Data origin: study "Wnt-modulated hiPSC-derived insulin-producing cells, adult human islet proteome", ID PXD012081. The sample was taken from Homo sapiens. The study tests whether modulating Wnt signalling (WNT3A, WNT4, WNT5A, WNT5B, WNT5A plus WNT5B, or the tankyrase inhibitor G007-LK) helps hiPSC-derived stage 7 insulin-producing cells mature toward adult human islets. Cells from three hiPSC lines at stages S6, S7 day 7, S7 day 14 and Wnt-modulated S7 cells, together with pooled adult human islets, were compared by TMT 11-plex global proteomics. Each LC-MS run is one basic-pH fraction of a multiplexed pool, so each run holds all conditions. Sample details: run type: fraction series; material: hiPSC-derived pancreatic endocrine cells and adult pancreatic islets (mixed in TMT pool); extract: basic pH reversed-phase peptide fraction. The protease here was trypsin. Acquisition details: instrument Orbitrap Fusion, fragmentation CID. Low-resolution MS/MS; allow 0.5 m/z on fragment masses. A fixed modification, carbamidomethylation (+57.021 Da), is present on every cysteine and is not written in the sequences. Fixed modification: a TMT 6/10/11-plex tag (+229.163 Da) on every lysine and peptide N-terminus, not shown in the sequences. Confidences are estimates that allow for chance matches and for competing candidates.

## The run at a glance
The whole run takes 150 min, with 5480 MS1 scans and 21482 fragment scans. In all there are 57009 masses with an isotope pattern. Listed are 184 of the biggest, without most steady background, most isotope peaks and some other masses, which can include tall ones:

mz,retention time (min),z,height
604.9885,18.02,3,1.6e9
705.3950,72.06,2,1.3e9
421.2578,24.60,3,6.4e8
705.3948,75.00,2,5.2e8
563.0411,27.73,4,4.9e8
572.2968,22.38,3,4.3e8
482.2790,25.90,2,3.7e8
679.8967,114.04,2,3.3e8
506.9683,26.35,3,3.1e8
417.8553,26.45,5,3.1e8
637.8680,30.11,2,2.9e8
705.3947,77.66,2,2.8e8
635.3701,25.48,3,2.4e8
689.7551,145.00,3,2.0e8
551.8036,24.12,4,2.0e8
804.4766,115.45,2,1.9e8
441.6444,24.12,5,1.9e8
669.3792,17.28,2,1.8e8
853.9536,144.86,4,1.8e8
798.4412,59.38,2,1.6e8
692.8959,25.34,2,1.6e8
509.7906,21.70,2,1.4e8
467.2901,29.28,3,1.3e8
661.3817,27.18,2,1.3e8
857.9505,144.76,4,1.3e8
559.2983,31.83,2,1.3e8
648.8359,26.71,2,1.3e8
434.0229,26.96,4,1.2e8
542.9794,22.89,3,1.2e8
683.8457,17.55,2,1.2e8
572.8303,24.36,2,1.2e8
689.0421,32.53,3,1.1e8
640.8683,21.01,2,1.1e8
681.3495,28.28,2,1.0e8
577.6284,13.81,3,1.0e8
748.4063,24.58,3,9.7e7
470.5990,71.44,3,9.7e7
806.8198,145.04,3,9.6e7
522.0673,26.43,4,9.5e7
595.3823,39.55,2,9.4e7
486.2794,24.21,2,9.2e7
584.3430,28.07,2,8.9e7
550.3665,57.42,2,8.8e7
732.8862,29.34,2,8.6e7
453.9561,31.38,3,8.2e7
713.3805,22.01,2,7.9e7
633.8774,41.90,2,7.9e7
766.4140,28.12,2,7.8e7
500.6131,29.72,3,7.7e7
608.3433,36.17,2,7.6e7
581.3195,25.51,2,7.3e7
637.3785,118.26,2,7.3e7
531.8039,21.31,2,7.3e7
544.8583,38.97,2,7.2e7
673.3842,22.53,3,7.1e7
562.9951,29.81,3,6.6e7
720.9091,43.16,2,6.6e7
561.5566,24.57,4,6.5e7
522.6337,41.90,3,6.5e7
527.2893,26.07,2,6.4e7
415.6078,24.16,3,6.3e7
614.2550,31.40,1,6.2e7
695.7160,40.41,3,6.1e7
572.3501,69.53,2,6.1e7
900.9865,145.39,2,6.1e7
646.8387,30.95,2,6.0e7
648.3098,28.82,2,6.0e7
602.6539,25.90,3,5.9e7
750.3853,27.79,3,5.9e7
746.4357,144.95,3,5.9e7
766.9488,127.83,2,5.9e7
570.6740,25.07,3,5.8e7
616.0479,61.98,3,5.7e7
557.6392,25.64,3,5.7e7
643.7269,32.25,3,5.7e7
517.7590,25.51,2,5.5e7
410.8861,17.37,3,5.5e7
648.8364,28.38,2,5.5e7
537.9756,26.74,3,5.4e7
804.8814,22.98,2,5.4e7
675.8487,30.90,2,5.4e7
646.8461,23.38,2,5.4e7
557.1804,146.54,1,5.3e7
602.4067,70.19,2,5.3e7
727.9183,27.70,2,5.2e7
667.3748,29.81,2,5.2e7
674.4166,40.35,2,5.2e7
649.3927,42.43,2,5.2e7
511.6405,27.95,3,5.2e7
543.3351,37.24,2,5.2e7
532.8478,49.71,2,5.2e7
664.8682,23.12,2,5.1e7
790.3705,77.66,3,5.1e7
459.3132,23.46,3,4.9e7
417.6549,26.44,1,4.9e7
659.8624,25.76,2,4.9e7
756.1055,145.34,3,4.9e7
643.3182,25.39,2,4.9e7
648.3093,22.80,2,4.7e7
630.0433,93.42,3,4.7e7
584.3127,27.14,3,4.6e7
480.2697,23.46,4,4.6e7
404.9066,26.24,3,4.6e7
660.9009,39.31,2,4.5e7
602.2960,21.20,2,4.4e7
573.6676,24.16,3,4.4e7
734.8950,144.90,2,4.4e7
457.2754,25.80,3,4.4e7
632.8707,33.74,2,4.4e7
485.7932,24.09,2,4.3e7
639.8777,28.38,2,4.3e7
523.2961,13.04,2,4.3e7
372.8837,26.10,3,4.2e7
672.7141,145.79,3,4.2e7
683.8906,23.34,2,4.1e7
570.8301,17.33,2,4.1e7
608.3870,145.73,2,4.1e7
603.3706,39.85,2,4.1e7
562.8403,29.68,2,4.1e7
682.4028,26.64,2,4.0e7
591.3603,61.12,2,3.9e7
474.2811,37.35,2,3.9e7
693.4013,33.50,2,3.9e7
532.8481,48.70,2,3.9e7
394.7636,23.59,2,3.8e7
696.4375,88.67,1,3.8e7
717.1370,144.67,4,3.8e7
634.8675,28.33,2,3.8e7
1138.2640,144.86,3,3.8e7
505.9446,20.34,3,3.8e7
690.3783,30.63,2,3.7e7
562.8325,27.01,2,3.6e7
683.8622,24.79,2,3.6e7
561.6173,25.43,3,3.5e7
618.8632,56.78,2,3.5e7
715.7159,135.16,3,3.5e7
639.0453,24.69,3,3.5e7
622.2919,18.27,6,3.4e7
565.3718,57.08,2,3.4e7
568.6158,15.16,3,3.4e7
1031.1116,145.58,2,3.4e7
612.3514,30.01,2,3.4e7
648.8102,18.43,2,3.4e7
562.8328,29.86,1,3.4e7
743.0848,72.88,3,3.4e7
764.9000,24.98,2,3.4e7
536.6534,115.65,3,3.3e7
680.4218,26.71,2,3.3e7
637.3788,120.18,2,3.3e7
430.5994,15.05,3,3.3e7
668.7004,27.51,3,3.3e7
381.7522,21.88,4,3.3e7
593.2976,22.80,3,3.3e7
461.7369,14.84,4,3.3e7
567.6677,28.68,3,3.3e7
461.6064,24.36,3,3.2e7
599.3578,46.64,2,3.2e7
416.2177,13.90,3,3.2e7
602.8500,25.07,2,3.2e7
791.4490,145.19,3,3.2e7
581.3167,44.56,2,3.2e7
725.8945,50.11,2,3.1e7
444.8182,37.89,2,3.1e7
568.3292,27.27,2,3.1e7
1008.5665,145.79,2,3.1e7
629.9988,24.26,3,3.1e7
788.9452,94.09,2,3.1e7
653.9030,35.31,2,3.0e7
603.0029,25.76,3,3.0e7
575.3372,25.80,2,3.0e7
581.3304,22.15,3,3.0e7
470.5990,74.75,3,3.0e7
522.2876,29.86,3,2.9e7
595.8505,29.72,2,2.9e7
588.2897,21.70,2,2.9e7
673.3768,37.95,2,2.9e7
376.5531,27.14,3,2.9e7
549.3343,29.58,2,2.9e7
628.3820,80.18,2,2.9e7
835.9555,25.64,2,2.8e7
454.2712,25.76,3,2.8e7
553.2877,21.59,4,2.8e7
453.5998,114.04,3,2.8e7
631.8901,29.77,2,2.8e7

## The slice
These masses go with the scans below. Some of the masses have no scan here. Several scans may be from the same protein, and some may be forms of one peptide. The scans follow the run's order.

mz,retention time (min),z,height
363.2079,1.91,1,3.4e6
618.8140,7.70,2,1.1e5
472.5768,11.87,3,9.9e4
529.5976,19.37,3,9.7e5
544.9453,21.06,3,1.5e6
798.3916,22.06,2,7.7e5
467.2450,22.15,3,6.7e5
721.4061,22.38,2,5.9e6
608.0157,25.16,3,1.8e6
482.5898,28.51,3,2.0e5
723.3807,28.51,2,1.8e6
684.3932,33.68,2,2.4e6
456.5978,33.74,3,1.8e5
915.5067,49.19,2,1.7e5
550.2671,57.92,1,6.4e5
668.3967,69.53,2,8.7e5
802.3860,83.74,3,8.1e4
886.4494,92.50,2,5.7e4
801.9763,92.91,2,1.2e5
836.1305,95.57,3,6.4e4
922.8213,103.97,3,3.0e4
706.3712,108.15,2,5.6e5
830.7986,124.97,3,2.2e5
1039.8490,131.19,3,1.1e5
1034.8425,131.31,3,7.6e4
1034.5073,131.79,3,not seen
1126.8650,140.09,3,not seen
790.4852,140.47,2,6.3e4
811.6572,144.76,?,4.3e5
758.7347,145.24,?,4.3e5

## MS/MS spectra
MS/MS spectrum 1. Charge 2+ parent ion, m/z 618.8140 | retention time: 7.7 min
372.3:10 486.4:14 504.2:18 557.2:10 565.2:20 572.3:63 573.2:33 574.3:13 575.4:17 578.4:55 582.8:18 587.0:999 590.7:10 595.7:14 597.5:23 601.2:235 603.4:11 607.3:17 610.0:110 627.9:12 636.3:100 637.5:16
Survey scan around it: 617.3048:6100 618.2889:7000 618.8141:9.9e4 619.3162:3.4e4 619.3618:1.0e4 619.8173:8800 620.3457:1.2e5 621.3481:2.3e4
Fragment annotation:
- 636.3: y6
- 601.2: b4
- 610.0: precursor-H2O++
- 637.5: y6 isotope
Interpretation: AANN(+0.98)GSAM(+15.99)VR
Estimated probability: 40%
Other contenders: something unlisted (60%)
Source protein: Enhancer of mRNA-decapping protein 4 (EDC4, Q6P2E9), if the peptide is right

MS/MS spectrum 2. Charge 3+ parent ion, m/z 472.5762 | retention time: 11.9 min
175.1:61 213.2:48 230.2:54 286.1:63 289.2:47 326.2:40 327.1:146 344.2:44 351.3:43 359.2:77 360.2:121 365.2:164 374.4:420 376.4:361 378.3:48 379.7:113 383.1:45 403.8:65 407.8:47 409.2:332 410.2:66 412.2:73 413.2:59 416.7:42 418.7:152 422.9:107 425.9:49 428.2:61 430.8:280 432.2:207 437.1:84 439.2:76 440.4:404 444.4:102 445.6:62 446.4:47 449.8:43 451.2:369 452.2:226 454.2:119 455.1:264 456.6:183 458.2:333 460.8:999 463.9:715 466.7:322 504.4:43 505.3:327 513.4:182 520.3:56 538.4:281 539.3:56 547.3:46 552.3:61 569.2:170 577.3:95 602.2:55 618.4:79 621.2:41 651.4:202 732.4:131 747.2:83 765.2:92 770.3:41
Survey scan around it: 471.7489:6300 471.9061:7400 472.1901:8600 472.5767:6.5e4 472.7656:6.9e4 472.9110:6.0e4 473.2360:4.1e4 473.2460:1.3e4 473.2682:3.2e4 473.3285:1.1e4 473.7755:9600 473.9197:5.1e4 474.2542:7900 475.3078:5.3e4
Fragment annotation:
- 175.1: y1 +R
- 409.2: y3 +PH
- 538.4: y4 +E
- 651.4: y5 +I
- 326.2: y5++
- 359.2: b1 +E
- 577.3: b3 +AM(+15.99)
- 765.2: b5 +ST
- 504.4: b7++ +IE
- 374.4: b5-H2O++
- 430.8: b6-H2O++
- 466.7: precursor-H2O+++
- 410.2: y3 isotope
- 539.3: y4 isotope
Interpretation: EAM(+15.99)STIEPHR
Estimated probability: 99%
Source protein: Lysine-specific demethylase 3A (KDM3A, Q9Y4C1)

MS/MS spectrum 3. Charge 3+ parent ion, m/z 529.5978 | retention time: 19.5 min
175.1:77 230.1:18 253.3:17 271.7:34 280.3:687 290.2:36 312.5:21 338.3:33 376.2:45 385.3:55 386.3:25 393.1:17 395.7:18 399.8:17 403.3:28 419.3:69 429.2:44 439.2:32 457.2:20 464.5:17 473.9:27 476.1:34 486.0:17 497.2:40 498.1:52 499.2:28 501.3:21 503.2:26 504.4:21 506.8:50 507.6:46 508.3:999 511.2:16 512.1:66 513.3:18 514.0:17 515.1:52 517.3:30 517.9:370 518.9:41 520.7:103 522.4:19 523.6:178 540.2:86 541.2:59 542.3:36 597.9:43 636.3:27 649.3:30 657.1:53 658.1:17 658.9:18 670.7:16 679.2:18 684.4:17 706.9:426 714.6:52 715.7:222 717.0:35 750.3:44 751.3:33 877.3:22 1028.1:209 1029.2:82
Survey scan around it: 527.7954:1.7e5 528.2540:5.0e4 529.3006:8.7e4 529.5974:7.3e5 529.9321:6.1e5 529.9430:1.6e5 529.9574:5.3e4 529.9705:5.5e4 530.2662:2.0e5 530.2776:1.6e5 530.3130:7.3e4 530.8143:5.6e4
Fragment annotation:
- 175.1: y1 +R
- 290.2: y2 +D
- 419.3: y6++
- 540.2: y8++ +QN
- 597.9: y9++ +D
- 508.3: b2 +YD
- 636.3: b3 +Q
- 750.3: b4 +N
- 649.3: b8++
- 706.9: b9++ +D
- 429.2: y3-NH3
- 280.3: y4++ or y6+++
- 523.6: precursor-H2O+++
Interpretation: YDQNYDIRDR
Estimated probability: 99%
Source protein: AP-3 complex subunit beta-1 (AP3B1, O00203) (or a close relative)

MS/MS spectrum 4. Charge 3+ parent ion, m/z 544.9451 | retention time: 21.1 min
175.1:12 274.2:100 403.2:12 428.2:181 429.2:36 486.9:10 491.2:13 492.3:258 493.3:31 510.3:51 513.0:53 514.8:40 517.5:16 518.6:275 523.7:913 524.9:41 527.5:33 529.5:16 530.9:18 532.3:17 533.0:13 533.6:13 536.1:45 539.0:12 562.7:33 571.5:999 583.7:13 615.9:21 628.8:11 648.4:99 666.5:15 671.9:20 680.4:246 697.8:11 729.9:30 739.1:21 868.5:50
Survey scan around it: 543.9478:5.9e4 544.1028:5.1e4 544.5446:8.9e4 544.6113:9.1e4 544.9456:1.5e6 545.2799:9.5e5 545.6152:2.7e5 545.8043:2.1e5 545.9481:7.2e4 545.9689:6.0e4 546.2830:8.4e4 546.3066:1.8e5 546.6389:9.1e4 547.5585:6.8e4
Fragment annotation:
- 274.2: y2 +VR
- 571.5: y9++
- 492.3: b2 +M(+15.99)D
- 615.9: b8++
- 680.4: b9++ +E
- 729.9: b10++ +V
- 493.3: b2 isotope
Interpretation: M(+15.99)DPLRNEEEVR
Estimated probability: 99%
Source protein: Polycomb group RING finger protein 1 (PCGF1, Q9BSM1)

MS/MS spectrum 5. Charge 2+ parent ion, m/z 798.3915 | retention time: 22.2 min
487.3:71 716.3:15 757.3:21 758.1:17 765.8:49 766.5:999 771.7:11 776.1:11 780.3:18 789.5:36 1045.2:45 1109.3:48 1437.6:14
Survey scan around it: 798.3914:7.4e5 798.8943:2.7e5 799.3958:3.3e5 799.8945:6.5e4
Fragment annotation:
- 487.3: y4
- 1109.3: b7
- 789.5: precursor-H2O++
Interpretation: TQQEM(+15.99)MDAQLR
Estimated probability: 35%
Other contenders: TQQEMM(+15.99)DAQLR (20%); something unlisted (45%)
Source protein: NADH dehydrogenase [ubiquinone] 1 beta subcomplex subunit 7 (NDUFB7, P17568), if the peptide is right

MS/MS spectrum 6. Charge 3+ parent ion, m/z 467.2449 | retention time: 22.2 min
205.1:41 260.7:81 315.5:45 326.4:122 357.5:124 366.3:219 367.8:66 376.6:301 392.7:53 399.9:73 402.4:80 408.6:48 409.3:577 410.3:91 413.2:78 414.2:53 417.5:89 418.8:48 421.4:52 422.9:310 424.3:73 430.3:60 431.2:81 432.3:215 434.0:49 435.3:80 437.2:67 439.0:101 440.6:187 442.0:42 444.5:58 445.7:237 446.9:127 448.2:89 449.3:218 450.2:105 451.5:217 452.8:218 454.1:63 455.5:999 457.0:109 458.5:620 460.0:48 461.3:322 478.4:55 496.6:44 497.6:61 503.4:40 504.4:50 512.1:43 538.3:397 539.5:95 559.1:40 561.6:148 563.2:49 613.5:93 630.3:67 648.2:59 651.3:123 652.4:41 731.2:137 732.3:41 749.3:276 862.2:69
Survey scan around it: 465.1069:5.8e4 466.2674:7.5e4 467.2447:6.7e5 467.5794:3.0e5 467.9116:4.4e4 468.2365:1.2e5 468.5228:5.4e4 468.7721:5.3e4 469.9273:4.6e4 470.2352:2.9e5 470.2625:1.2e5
Relative to scan 2, this peptide measures about 15.99 Da lighter. Shared peaks include that scan's y3, y4, y5 and y5++. Moved by the same mass: scan 2's b5 to 749.3.
Fragment annotation:
- 409.3: y3 +PHR
- 538.3: y4 +E
- 651.3: y5 +I
- 326.4: y5++
- 376.6: y6++ +T
- 430.3: b2 +EA
- 648.2: b4 +MS
- 749.3: b5 +T
- 613.5: b9++
- 630.3: b4-H2O
- 366.3: b5-H2O++
- 422.9: b6-H2O++
- 461.3: precursor-H2O+++
- 410.3: y3 isotope
- 539.5: y4 isotope
- 652.4: y5 isotope
Interpretation: EAMSTIEPHR
Estimated probability: 99%
Source protein: Lysine-specific demethylase 3A (KDM3A, Q9Y4C1)

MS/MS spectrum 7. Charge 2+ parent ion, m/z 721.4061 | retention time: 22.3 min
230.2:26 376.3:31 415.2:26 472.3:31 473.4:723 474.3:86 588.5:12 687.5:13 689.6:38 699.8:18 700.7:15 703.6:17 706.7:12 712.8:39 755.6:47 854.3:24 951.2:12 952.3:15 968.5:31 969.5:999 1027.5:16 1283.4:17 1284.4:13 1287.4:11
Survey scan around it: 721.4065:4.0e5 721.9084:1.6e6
Fragment annotation:
- 376.3: y1 +K
- 473.4: y2 +P
- 588.5: y3 +D
- 687.5: y4 +V
- 415.2: b2 +GQ
- 472.3: b3 +G
- 755.6: b6 +PGE
- 854.3: b7 +V
- 969.5: b8 +D
- 474.3: y2 isotope
Interpretation: GQGPGEVDPK
Estimated probability: 99%
Source protein: NADH dehydrogenase [ubiquinone] 1 beta subcomplex subunit 7 (NDUFB7, P17568)

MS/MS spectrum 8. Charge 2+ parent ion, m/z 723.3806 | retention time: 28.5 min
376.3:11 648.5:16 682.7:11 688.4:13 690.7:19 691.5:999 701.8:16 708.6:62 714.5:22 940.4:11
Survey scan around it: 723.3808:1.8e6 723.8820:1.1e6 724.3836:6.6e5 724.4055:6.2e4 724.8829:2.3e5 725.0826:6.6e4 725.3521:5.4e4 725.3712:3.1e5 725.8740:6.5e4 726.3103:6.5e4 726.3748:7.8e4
Fragment annotation:
- 376.3: y1 +K
- 714.5: precursor-H2O++
Interpretation: M(+15.99)EQCYLK
Estimated probability: 90%
Source protein: Fibrillin-2 (FBN2, P35556)

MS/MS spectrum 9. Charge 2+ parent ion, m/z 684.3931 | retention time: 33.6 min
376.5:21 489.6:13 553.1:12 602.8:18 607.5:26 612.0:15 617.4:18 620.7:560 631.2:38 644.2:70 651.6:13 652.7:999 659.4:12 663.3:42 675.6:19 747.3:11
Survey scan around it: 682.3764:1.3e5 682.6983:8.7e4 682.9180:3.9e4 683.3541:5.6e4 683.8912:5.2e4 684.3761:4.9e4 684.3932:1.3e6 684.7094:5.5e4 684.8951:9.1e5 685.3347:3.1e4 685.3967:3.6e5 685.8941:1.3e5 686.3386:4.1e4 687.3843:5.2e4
Fragment annotation:
- 376.5: y1 +K
Interpretation: M(+15.99)M(+15.99)ANGILK
Estimated probability: 90%
Source protein: Adenosylhomocysteinase (AHCY, P23526)

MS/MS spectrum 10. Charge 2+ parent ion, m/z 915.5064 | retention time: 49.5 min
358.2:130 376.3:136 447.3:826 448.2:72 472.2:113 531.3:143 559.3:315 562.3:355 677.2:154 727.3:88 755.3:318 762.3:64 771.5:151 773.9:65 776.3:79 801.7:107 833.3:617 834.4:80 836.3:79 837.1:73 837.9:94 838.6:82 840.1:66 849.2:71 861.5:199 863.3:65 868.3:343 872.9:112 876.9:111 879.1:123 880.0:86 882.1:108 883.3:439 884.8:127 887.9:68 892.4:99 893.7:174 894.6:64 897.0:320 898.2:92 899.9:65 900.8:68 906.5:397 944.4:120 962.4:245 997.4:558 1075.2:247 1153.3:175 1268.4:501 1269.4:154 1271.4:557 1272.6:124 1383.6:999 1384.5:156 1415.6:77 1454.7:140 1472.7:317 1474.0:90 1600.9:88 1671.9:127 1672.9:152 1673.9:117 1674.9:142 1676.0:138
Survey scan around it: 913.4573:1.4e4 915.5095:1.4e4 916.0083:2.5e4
Fragment annotation:
- 376.3: y1 +K
- 447.3: y2 +A
- 562.3: y3 +D
- 677.2: y4 +D
- 776.3: y5 +V
- 833.3: y6 +G
- 962.4: y7 +E
- 1075.2: y8 +I
- 1271.4: y10 +PV
- 1415.6: y12 +GS
- 1472.7: y13 +G
- 472.2: b3 +QGG
- 559.3: b4 +S
- 755.3: b6 +PV
- 868.3: b7 +I
- 997.4: b8 +E
- 1153.3: b10 +GV
- 1268.4: b11 +D
- 1383.6: b12 +D
- 944.4: y7-H2O
- 531.3: a4
- 727.3: a6
- 358.2: b1 or y1-H2O
- 1454.7: b13 or y13-H2O
- 906.5: precursor-H2O++
- 448.2: y2 isotope
- 834.4: y6 isotope
- 1269.4: b11 isotope
- 1272.6: y10 isotope
- 1384.5: b12 isotope
Interpretation: QGGSPVIEGVDDAK
Estimated probability: 99%
Source protein: Unconventional myosin-Va (MYO5A, Q9Y4I1)

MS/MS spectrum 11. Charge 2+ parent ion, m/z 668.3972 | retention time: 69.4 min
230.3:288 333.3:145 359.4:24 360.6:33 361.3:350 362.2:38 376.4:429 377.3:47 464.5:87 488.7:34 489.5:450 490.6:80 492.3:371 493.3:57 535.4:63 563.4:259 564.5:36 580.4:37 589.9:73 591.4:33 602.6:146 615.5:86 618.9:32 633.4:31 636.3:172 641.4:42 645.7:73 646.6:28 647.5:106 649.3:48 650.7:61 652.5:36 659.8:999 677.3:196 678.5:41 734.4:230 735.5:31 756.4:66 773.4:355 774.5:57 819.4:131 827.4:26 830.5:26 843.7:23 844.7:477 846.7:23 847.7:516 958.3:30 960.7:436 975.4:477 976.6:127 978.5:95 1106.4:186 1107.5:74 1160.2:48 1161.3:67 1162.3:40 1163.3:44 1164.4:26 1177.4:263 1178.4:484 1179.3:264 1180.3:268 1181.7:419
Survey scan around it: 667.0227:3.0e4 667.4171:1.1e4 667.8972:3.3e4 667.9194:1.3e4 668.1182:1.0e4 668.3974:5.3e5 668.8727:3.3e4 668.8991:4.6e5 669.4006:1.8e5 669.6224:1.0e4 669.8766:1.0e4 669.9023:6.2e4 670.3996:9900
Fragment annotation:
- 376.4: y1 +K
- 489.5: y2 +L
- 602.6: y3 +I
- 773.4: y5 +NG
- 844.7: y6 +A
- 975.4: y7 +M
- 361.3: b1 +M
- 492.3: b2 +M
- 563.4: b3 +A
- 677.3: b4 +N
- 734.4: b5 +G
- 847.7: b6 +I
- 960.7: b7 +L
- 359.4: y1-NH3
- 830.5: b6-NH3
- 333.3: a1
- 464.5: a2
- 535.4: a3
- 659.8: precursor-H2O++
- 362.2: b1 isotope
- 377.3: y1 isotope
- 490.6: y2 isotope
- 493.3: b2 isotope
- 564.5: b3 isotope
- 678.5: b4 isotope
- 735.5: b5 isotope
- 774.5: y5 isotope
- 976.6: y7 isotope
Interpretation: MMANGILK
Estimated probability: 99%
Source protein: Adenosylhomocysteinase (AHCY, P23526)

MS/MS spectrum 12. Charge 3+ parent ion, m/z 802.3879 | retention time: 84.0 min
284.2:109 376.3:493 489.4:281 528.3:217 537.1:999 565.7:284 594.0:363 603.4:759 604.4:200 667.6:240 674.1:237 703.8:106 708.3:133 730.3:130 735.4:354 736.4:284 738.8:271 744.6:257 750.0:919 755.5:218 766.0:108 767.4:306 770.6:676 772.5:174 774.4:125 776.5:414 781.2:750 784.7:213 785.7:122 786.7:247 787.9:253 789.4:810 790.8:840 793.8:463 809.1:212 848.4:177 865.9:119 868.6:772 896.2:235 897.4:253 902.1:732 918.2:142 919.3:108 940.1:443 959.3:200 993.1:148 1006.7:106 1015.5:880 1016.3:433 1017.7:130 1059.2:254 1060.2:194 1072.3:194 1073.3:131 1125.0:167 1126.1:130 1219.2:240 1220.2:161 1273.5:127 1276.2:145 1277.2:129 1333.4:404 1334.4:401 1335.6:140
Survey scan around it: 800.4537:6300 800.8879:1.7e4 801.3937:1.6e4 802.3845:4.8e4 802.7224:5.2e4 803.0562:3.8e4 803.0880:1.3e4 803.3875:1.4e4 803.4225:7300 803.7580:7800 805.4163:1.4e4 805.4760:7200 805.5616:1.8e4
Fragment annotation:
- 376.3: y1 +K
- 489.4: y2 +L
- 603.4: y3 +N
- 789.4: y4 +W
- 537.1: y7++ +PGE
- 565.7: y8++ +G
- 594.0: y9++ +G
- 674.1: y10++ +C
- 755.5: y11++ +Y
- 667.6: b9++
- 744.6: b11++ +PG
- 809.1: b12++ +E
- 902.1: b13++ +W
- 1015.5: b15++ +NL
- 735.4: b11-H2O++
- 1006.7: b15-H2O++
- 604.4: y3 isotope
Interpretation: QQSYCYCGGPGEWNLK
Estimated probability: 99%
Source protein: PHD finger protein 1 (PHF1, O43189)

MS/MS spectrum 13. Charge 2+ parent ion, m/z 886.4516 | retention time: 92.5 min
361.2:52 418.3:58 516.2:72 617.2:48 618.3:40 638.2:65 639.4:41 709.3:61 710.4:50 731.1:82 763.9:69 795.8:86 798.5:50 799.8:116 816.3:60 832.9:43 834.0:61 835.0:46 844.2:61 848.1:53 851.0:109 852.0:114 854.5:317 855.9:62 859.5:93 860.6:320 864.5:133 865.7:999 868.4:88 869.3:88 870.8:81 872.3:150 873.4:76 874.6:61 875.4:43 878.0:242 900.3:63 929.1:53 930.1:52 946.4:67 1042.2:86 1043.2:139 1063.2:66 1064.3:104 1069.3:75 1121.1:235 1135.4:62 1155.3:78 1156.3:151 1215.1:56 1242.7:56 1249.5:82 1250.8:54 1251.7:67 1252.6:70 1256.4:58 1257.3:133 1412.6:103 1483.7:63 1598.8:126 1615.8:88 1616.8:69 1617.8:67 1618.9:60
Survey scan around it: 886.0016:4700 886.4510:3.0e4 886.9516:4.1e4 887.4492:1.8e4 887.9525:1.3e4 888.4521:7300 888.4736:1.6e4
Fragment annotation:
- 516.2: y4
- 617.2: y5 +T
- 361.2: b1 +M
- 638.2: b3 +YN
- 709.3: b4 +A
- 872.3: b5 +Y
- 854.5: b5-H2O
- 873.4: b5 isotope
Interpretation: MYNAYGLITPEDR
Estimated probability: 99%
Source protein: Lysine-specific demethylase 3A (KDM3A, Q9Y4C1)

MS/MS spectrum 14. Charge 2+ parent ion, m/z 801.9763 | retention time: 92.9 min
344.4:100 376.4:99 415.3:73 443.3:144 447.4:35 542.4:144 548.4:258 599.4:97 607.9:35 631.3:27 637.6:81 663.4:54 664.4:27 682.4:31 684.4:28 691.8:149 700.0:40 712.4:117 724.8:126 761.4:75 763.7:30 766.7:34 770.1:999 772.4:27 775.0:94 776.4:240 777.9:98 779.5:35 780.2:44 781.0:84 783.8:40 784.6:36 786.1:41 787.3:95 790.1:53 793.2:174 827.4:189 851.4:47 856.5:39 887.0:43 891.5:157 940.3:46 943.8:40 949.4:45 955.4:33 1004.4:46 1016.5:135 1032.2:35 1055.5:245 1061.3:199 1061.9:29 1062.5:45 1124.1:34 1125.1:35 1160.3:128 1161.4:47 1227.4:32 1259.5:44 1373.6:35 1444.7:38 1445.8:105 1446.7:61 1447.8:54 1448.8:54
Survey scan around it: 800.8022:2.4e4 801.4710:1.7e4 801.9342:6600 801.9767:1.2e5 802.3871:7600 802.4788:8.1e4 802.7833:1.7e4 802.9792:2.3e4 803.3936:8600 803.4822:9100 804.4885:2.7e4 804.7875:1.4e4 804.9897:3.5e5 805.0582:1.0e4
Fragment annotation:
- 376.4: y1 +K
- 447.4: y2 +A
- 548.4: y3 +T
- 663.4: y4 +D
- 776.4: y5 +L
- 891.5: y6 +D
- 1004.4: y7 +I
- 344.4: b1 +N
- 443.3: b2 +V
- 542.4: b3 +V
- 599.4: b4 +G
- 712.4: b5 +I
- 827.4: b6 +D
- 1055.5: b8 +LD
- 415.3: a2
- 793.2: precursor-H2O++
- 664.4: y4 isotope
Interpretation: NVVGIDLDTAK
Estimated probability: 99%
Source protein: Lysine-specific demethylase 3A (KDM3A, Q9Y4C1)

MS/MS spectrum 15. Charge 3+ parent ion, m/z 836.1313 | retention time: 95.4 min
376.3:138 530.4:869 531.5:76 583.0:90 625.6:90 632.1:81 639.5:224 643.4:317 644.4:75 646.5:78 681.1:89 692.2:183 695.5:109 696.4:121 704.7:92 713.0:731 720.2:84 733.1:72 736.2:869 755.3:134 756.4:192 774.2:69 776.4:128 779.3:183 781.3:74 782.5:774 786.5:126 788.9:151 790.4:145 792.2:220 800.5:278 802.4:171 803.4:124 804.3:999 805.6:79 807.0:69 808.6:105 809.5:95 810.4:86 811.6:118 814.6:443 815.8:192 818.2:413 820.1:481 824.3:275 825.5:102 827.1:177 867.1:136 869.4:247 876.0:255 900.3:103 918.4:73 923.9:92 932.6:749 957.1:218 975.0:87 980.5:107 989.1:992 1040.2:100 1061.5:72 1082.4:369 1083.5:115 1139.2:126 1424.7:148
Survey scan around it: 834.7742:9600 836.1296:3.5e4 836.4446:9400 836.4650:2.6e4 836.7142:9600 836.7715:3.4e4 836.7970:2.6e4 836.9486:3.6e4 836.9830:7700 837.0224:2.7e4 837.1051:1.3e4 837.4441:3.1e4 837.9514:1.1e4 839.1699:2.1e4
Fragment annotation:
- 376.3: y1 +K
- 530.4: y3 +PG
- 643.4: y4 +I
- 756.4: y5 +I
- 1082.4: y8 +PTQ
- 975.0: y15++
- 695.5: b4
- 824.3: b5 +E
- 583.0: b8++ +PEN
- 639.5: b9++ +L
- 1424.7: b10 +M(+15.99)
- 713.0: b10++
- 876.0: b13++ +PTQ
- 932.6: b14++ +I
- 989.1: b15++ +I
- 867.1: b13-H2O++
- 531.5: y3 isotope
- 644.4: y4 isotope
- 1083.5: y8 isotope
Interpretation: SQIHEPENLM(+15.99)PTQIIPGK
Estimated probability: 99%
Source protein: Lysine-specific demethylase 3A (KDM3A, Q9Y4C1)

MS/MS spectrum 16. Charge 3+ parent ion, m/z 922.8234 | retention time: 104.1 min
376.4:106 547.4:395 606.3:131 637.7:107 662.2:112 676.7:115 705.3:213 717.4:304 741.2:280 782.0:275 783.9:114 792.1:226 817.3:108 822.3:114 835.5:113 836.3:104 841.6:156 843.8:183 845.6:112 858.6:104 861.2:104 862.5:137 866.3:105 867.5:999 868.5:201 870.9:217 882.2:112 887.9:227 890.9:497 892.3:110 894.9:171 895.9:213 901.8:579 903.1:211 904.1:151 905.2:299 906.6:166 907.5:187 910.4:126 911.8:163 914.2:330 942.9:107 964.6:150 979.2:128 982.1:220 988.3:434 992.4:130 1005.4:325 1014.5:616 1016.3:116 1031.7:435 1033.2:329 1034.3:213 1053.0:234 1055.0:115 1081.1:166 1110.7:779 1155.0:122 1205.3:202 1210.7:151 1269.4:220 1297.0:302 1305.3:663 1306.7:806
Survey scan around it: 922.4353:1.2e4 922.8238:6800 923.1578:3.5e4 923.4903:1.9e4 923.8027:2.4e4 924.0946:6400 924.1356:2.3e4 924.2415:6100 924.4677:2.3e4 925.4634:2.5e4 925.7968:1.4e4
Fragment annotation:
- 662.2: y4
- 1033.2: y7 +ELE
- 1205.3: y9 +GD
- 1031.7: y14++
- 1081.1: y15++ +V
- 606.3: b3 +TQF
- 705.3: b4 +V
- 792.1: b5 +S
- 867.5: b11++
- 1053.0: b14++ +ELE
- 1110.7: b15++ +D
- 1016.3: y7-NH3
- 988.3: b13++ or y13++
- 1034.3: y7 isotope
Interpretation: TQFVSPWKEGDELEDNGK
Estimated probability: 99%
Source protein: AP-3 complex subunit beta-1 (AP3B1, O00203)

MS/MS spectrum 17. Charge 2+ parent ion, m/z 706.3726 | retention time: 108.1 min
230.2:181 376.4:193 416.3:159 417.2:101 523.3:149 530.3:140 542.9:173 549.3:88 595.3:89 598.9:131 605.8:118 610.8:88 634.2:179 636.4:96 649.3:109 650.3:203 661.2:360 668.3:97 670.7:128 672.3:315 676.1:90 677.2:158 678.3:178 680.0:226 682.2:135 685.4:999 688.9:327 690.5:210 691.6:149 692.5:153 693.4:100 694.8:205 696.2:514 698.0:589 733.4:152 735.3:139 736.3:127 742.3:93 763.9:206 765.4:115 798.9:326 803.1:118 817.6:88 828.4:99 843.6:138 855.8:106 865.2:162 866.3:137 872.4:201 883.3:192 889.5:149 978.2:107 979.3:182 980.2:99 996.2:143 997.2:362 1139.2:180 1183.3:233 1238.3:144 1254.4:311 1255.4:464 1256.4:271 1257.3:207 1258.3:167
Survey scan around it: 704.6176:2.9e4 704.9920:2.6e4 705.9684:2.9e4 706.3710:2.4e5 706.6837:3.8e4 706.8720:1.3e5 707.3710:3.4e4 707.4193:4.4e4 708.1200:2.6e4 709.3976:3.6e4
Fragment annotation:
- 735.3: y6
- 416.3: b1 +W
- 530.3: b2 +N
- 677.2: b3 +F
- 649.3: a3
Interpretation: WNFSTLCVR
Estimated probability: 90%
Source protein: Sialin (SLC17A5, Q9NRA2)

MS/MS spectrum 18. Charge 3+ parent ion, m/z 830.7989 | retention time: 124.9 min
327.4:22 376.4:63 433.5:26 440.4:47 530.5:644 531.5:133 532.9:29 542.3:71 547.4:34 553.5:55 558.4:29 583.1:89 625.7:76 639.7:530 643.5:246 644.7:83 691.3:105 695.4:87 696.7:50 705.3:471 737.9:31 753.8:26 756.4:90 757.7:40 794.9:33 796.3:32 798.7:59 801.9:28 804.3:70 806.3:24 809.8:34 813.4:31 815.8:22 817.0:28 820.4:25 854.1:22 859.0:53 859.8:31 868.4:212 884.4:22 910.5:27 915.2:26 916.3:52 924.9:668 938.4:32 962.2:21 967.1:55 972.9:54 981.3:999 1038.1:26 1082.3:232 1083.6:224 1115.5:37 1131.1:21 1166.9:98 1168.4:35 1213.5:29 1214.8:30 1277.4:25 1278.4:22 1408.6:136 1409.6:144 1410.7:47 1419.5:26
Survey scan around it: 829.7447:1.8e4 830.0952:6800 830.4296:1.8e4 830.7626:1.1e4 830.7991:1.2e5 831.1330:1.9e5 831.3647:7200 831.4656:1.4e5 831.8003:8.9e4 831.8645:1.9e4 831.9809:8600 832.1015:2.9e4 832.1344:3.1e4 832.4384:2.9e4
Against scan 15, this peptide measures about 16.00 Da lighter. The peaks in common include that scan's b4, b8++, b9++, y1, y3, y4 and y5. Moved by the same mass, divided by the ion's charge: scan 15's b10 to 1408.6, b10++ to 705.3, b13++ to 868.4, b14++ to 924.9, b15++ to 981.3.
Fragment annotation:
- 376.4: y1 +K
- 433.5: y2 +G
- 530.5: y3 +P
- 643.5: y4 +I
- 756.4: y5 +I
- 967.1: y15++
- 558.4: b3 +SQI
- 695.4: b4 +H
- 583.1: b8++
- 639.7: b9++ +L
- 1408.6: b10 +M
- 705.3: b10++
- 868.4: b13++ +PTQ
- 924.9: b14++ +I
- 981.3: b15++ +I
- 531.5: y3 isotope
- 1409.6: b10 isotope
Interpretation: SQIHEPENLMPTQIIPGK
Estimated probability: 99%
Source protein: Lysine-specific demethylase 3A (KDM3A, Q9Y4C1)

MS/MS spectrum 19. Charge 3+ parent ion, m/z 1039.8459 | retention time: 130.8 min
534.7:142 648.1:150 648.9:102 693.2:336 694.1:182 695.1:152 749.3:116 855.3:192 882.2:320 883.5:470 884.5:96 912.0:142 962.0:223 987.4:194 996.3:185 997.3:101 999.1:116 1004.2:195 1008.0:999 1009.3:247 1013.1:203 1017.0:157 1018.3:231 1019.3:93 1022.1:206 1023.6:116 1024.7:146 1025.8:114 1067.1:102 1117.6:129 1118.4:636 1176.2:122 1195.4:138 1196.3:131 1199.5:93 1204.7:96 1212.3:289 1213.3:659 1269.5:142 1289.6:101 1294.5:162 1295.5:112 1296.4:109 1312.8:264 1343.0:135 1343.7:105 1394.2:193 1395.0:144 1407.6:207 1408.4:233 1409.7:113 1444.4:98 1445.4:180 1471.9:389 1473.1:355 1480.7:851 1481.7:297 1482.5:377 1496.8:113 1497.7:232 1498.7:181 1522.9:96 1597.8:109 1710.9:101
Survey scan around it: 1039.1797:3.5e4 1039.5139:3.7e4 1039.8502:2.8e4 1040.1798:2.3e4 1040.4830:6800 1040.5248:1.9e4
Fragment annotation:
- 1597.8: y11
- 1710.9: y12 +L
- 962.0: y14++ +VI
- 1118.4: y17++ +NAQ
- 1176.2: y18++ +D
- 1269.5: y19++ +W
- 1312.8: y20++ +S
- 1394.2: y21++ +Y
- 882.2: b5
- 996.3: b6 +N
- 1195.4: b8 +AQ
- 1294.5: b9 +V
- 1212.3: b17++
- 1471.9: b21++
- 1480.7: y10-H2O
- 749.3: b4-H2O
- 1407.6: b10 or b20++
- 997.3: b6 isotope
- 1196.3: b8 isotope
- 1295.5: b9 isotope
- 1481.7: y10-H2O isotope
Interpretation: TYSWDNAQVILVGNKCDM(+15.99)EDER
Estimated probability: 70%
Other contenders: TYSWDNAQVLLVGNKCDM(+15.99)EDER (15%)
Source protein: Ras-related protein Rab-3C (RAB3C, Q96E17) (or a close relative)

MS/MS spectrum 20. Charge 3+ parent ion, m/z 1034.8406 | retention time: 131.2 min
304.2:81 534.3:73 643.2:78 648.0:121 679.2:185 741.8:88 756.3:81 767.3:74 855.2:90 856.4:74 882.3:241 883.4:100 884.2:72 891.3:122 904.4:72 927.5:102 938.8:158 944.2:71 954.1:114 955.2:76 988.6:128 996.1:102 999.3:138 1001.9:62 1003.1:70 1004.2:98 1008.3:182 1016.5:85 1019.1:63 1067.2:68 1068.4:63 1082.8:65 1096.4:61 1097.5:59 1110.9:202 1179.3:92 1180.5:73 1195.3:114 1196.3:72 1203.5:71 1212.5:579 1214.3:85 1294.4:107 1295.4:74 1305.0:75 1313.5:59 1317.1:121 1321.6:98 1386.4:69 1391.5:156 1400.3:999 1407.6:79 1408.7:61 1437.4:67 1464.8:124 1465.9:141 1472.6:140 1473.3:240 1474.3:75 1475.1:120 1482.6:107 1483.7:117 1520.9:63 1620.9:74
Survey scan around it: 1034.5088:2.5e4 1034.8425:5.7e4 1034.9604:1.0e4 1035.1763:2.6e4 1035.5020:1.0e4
Fragment annotation:
- 304.2: y2 +ER
- 679.2: y5 +MED
- 1482.6: y10
- 741.8: y10++
- 904.4: y13++ +ILV
- 1110.9: y17++
- 1305.0: y20++ +SWD
- 1386.4: y21++ +Y
- 767.3: b4
- 882.3: b5 +D
- 996.1: b6 +N
- 1067.2: b7 +A
- 1620.9: b12
- 1212.5: b17++
- 1400.3: b20++ +MED
- 1464.8: b21++ +E
- 1294.4: y8-NH3
- 1407.6: y9-H2O
- 1179.3: b8-NH3
- 1203.5: b17-H2O++
- 954.1: y7 or y14++
- 883.4: b5 isotope
- 1180.5: b8-NH3 isotope
- 1483.7: y10 isotope
Interpretation: TYSWDNAQ(+0.98)VILVGNKCDMEDER
Estimated probability: 35%
Other contenders: TYSWDNAQ(+0.98)VLLVGNKCDMEDER (35%); TYSWDN(+0.98)AQVILVGNKCDMEDER (15%); TYSWDNAQVILVGNKCDMEDER picked at isotope +1 (10%)
Source protein: Ras-related protein Rab-3C (RAB3C, Q96E17) (or a close relative)

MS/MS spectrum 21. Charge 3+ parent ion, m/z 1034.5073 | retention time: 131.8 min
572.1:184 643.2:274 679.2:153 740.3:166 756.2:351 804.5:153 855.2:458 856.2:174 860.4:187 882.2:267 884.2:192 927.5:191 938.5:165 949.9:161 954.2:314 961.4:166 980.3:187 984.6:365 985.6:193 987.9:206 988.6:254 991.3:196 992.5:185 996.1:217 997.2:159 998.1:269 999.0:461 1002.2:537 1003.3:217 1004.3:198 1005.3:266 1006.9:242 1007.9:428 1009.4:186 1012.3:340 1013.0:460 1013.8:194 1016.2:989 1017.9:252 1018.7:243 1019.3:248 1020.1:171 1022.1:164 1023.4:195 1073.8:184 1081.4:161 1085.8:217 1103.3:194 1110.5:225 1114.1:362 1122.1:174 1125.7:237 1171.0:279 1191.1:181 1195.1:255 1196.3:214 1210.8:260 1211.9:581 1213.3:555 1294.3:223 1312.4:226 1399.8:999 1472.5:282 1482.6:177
Fragment annotation:
- 679.2: y5
- 954.2: y7 +CD
- 1482.6: y10 +GNK
- 1017.9: y15++
- 1110.5: y17++ +NA
- 882.2: b5
- 996.1: b6 +N
- 1211.9: b17++
- 1399.8: b20++ +MED
- 1294.3: b9 or y8-NH3
- 997.2: b6 isotope
Interpretation: TYSWDNAQVILVGNKCDMEDER
Estimated probability: 70%
Other contenders: TYSWDNAQVLLVGNKCDMEDER (15%)
Source protein: Ras-related protein Rab-3C (RAB3C, Q96E17) (or a close relative)

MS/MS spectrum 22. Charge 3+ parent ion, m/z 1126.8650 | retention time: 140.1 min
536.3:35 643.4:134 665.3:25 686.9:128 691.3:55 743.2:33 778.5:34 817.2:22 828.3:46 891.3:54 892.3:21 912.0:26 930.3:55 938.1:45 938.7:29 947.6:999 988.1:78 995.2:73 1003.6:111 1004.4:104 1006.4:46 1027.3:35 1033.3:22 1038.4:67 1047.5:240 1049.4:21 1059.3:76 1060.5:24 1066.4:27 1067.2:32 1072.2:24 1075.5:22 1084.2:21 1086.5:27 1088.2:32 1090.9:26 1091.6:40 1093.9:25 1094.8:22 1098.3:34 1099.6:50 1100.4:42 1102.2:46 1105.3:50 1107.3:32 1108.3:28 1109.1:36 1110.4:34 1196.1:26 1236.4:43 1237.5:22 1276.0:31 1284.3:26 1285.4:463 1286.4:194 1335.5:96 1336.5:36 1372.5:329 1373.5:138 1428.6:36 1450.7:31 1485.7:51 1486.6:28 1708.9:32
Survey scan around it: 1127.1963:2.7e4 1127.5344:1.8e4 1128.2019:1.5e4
Fragment annotation:
- 536.3: y2 +CK
- 665.3: y3 +E
- 828.3: y4 +Y
- 1059.3: y6 +AC
- 1285.4: y8 +PE
- 643.4: y8++
- 1372.5: y9 +S
- 686.9: y9++
- 1485.7: y10 +L
- 691.3: b4
- 1006.4: b7 +SLD
- 1236.4: b9 +TE
- 1335.5: b10 +V
- 1450.7: b11 +D
- 912.0: b14++ +EEN
- 947.6: b15++ +A
- 1003.6: b16++ +L
- 1047.5: b17++ +S
- 1196.1: b20++ +PEA
- 1276.0: b21++ +C
- 1237.5: b9 isotope
- 1286.4: y8 isotope
- 1336.5: b10 isotope
- 1373.5: y9 isotope
- 1486.6: y10 isotope
Interpretation: GQYLSLDTEVDEENALSPEACYECK
Estimated probability: 99%
Source protein: Fibrillin-2 (FBN2, P35556)

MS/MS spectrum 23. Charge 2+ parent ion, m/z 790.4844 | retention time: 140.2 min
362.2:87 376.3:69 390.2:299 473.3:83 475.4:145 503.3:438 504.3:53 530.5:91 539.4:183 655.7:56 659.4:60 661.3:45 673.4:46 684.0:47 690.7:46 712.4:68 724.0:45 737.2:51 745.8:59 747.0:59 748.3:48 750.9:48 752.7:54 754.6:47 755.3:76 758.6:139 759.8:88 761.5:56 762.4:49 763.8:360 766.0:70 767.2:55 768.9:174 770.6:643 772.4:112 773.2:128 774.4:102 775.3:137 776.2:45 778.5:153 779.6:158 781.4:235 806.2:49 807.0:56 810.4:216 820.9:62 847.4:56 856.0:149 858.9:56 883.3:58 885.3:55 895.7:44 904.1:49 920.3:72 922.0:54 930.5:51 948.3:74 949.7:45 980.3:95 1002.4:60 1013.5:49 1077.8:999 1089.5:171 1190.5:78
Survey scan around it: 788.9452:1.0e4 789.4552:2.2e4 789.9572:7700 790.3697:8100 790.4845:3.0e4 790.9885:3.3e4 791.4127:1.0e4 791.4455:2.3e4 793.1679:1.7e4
Fragment annotation:
- 376.3: y1 +K
- 673.4: y4 +PLS
- 770.6: y5 +P
- 1077.8: y8 +PPL
- 539.4: y8++
- 390.2: b1 +C
- 503.3: b2 +L
- 810.4: b5 +PPL
- 530.5: y8-H2O++
- 362.2: a1
- 475.4: a2
- 781.4: precursor-H2O++
- 504.3: b2 isotope
Interpretation: CLPPLPPLSK
Estimated probability: 99%
Source protein: Lysine-specific demethylase 3A (KDM3A, Q9Y4C1)

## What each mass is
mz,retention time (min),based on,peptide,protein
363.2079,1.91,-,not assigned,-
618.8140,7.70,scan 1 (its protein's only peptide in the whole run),AANN(+0.98)GSAM(+15.99)VR (only a guess),"EDC4, if the peptide is right (rests on one peptide)"
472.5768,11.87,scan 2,EAM(+15.99)STIEPHR,KDM3A
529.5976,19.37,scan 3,YDQNYDIRDR,AP3B1 (or a close relative)
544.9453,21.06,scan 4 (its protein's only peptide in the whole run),M(+15.99)DPLRNEEEVR,PCGF1 (rests on one peptide)
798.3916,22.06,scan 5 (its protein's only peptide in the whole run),TQQEM(+15.99)MDAQLR (only a guess),"NDUFB7, if the peptide is right (rests on one peptide)"
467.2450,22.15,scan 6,EAMSTIEPHR,KDM3A
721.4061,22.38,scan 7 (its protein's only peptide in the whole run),GQGPGEVDPK,NDUFB7 (rests on one peptide)
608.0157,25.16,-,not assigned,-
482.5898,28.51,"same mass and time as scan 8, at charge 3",M(+15.99)EQCYLK,FBN2
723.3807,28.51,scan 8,M(+15.99)EQCYLK,FBN2
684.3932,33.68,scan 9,M(+15.99)M(+15.99)ANGILK,AHCY
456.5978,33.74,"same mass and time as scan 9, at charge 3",M(+15.99)M(+15.99)ANGILK,AHCY
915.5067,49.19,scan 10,QGGSPVIEGVDDAK,MYO5A
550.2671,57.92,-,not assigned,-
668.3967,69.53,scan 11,MMANGILK,AHCY
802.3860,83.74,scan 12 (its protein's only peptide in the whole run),QQSYCYCGGPGEWNLK,PHF1 (rests on one peptide)
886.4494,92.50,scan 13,MYNAYGLITPEDR,KDM3A
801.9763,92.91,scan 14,NVVGIDLDTAK,KDM3A
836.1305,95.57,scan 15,SQIHEPENLM(+15.99)PTQIIPGK,KDM3A
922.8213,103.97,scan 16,TQFVSPWKEGDELEDNGK,AP3B1
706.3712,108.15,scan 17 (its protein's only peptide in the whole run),WNFSTLCVR,SLC17A5 (rests on one peptide)
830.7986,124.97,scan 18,SQIHEPENLMPTQIIPGK,KDM3A
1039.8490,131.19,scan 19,TYSWDNAQVILVGNKCDM(+15.99)EDER (I or L uncertain),RAB3C (or a close relative)
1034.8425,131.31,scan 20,TYSWDNAQ(+0.98)VILVGNKCDMEDER (modification uncertain),RAB3C (or a close relative)
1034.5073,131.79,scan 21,TYSWDNAQVILVGNKCDMEDER (I or L uncertain),RAB3C (or a close relative)
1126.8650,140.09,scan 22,GQYLSLDTEVDEENALSPEACYECK,FBN2
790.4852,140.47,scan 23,CLPPLPPLSK,KDM3A
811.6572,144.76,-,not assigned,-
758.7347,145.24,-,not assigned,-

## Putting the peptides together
- Scans 2, 6, 13, 14, 15, 18 and 23: 5 peptides of Lysine-specific demethylase 3A (KDM3A, Q9Y4C1). These scans cover residues 609-619, 638-647, 712-729, 852-861 and 1100-1112 of its 1321 residues.
- Scans 3 and 16: 2 peptides of AP-3 complex subunit beta-1 (AP3B1, O00203). These scans cover residues 254-271 and 564-573 of its 1094 residues. 1 of the peptides could also come from a close relative.
- Scans 8 and 22: 2 peptides of Fibrillin-2 (FBN2, P35556). These scans cover residues 1000-1006 and 2742-2766 of its 2912 residues.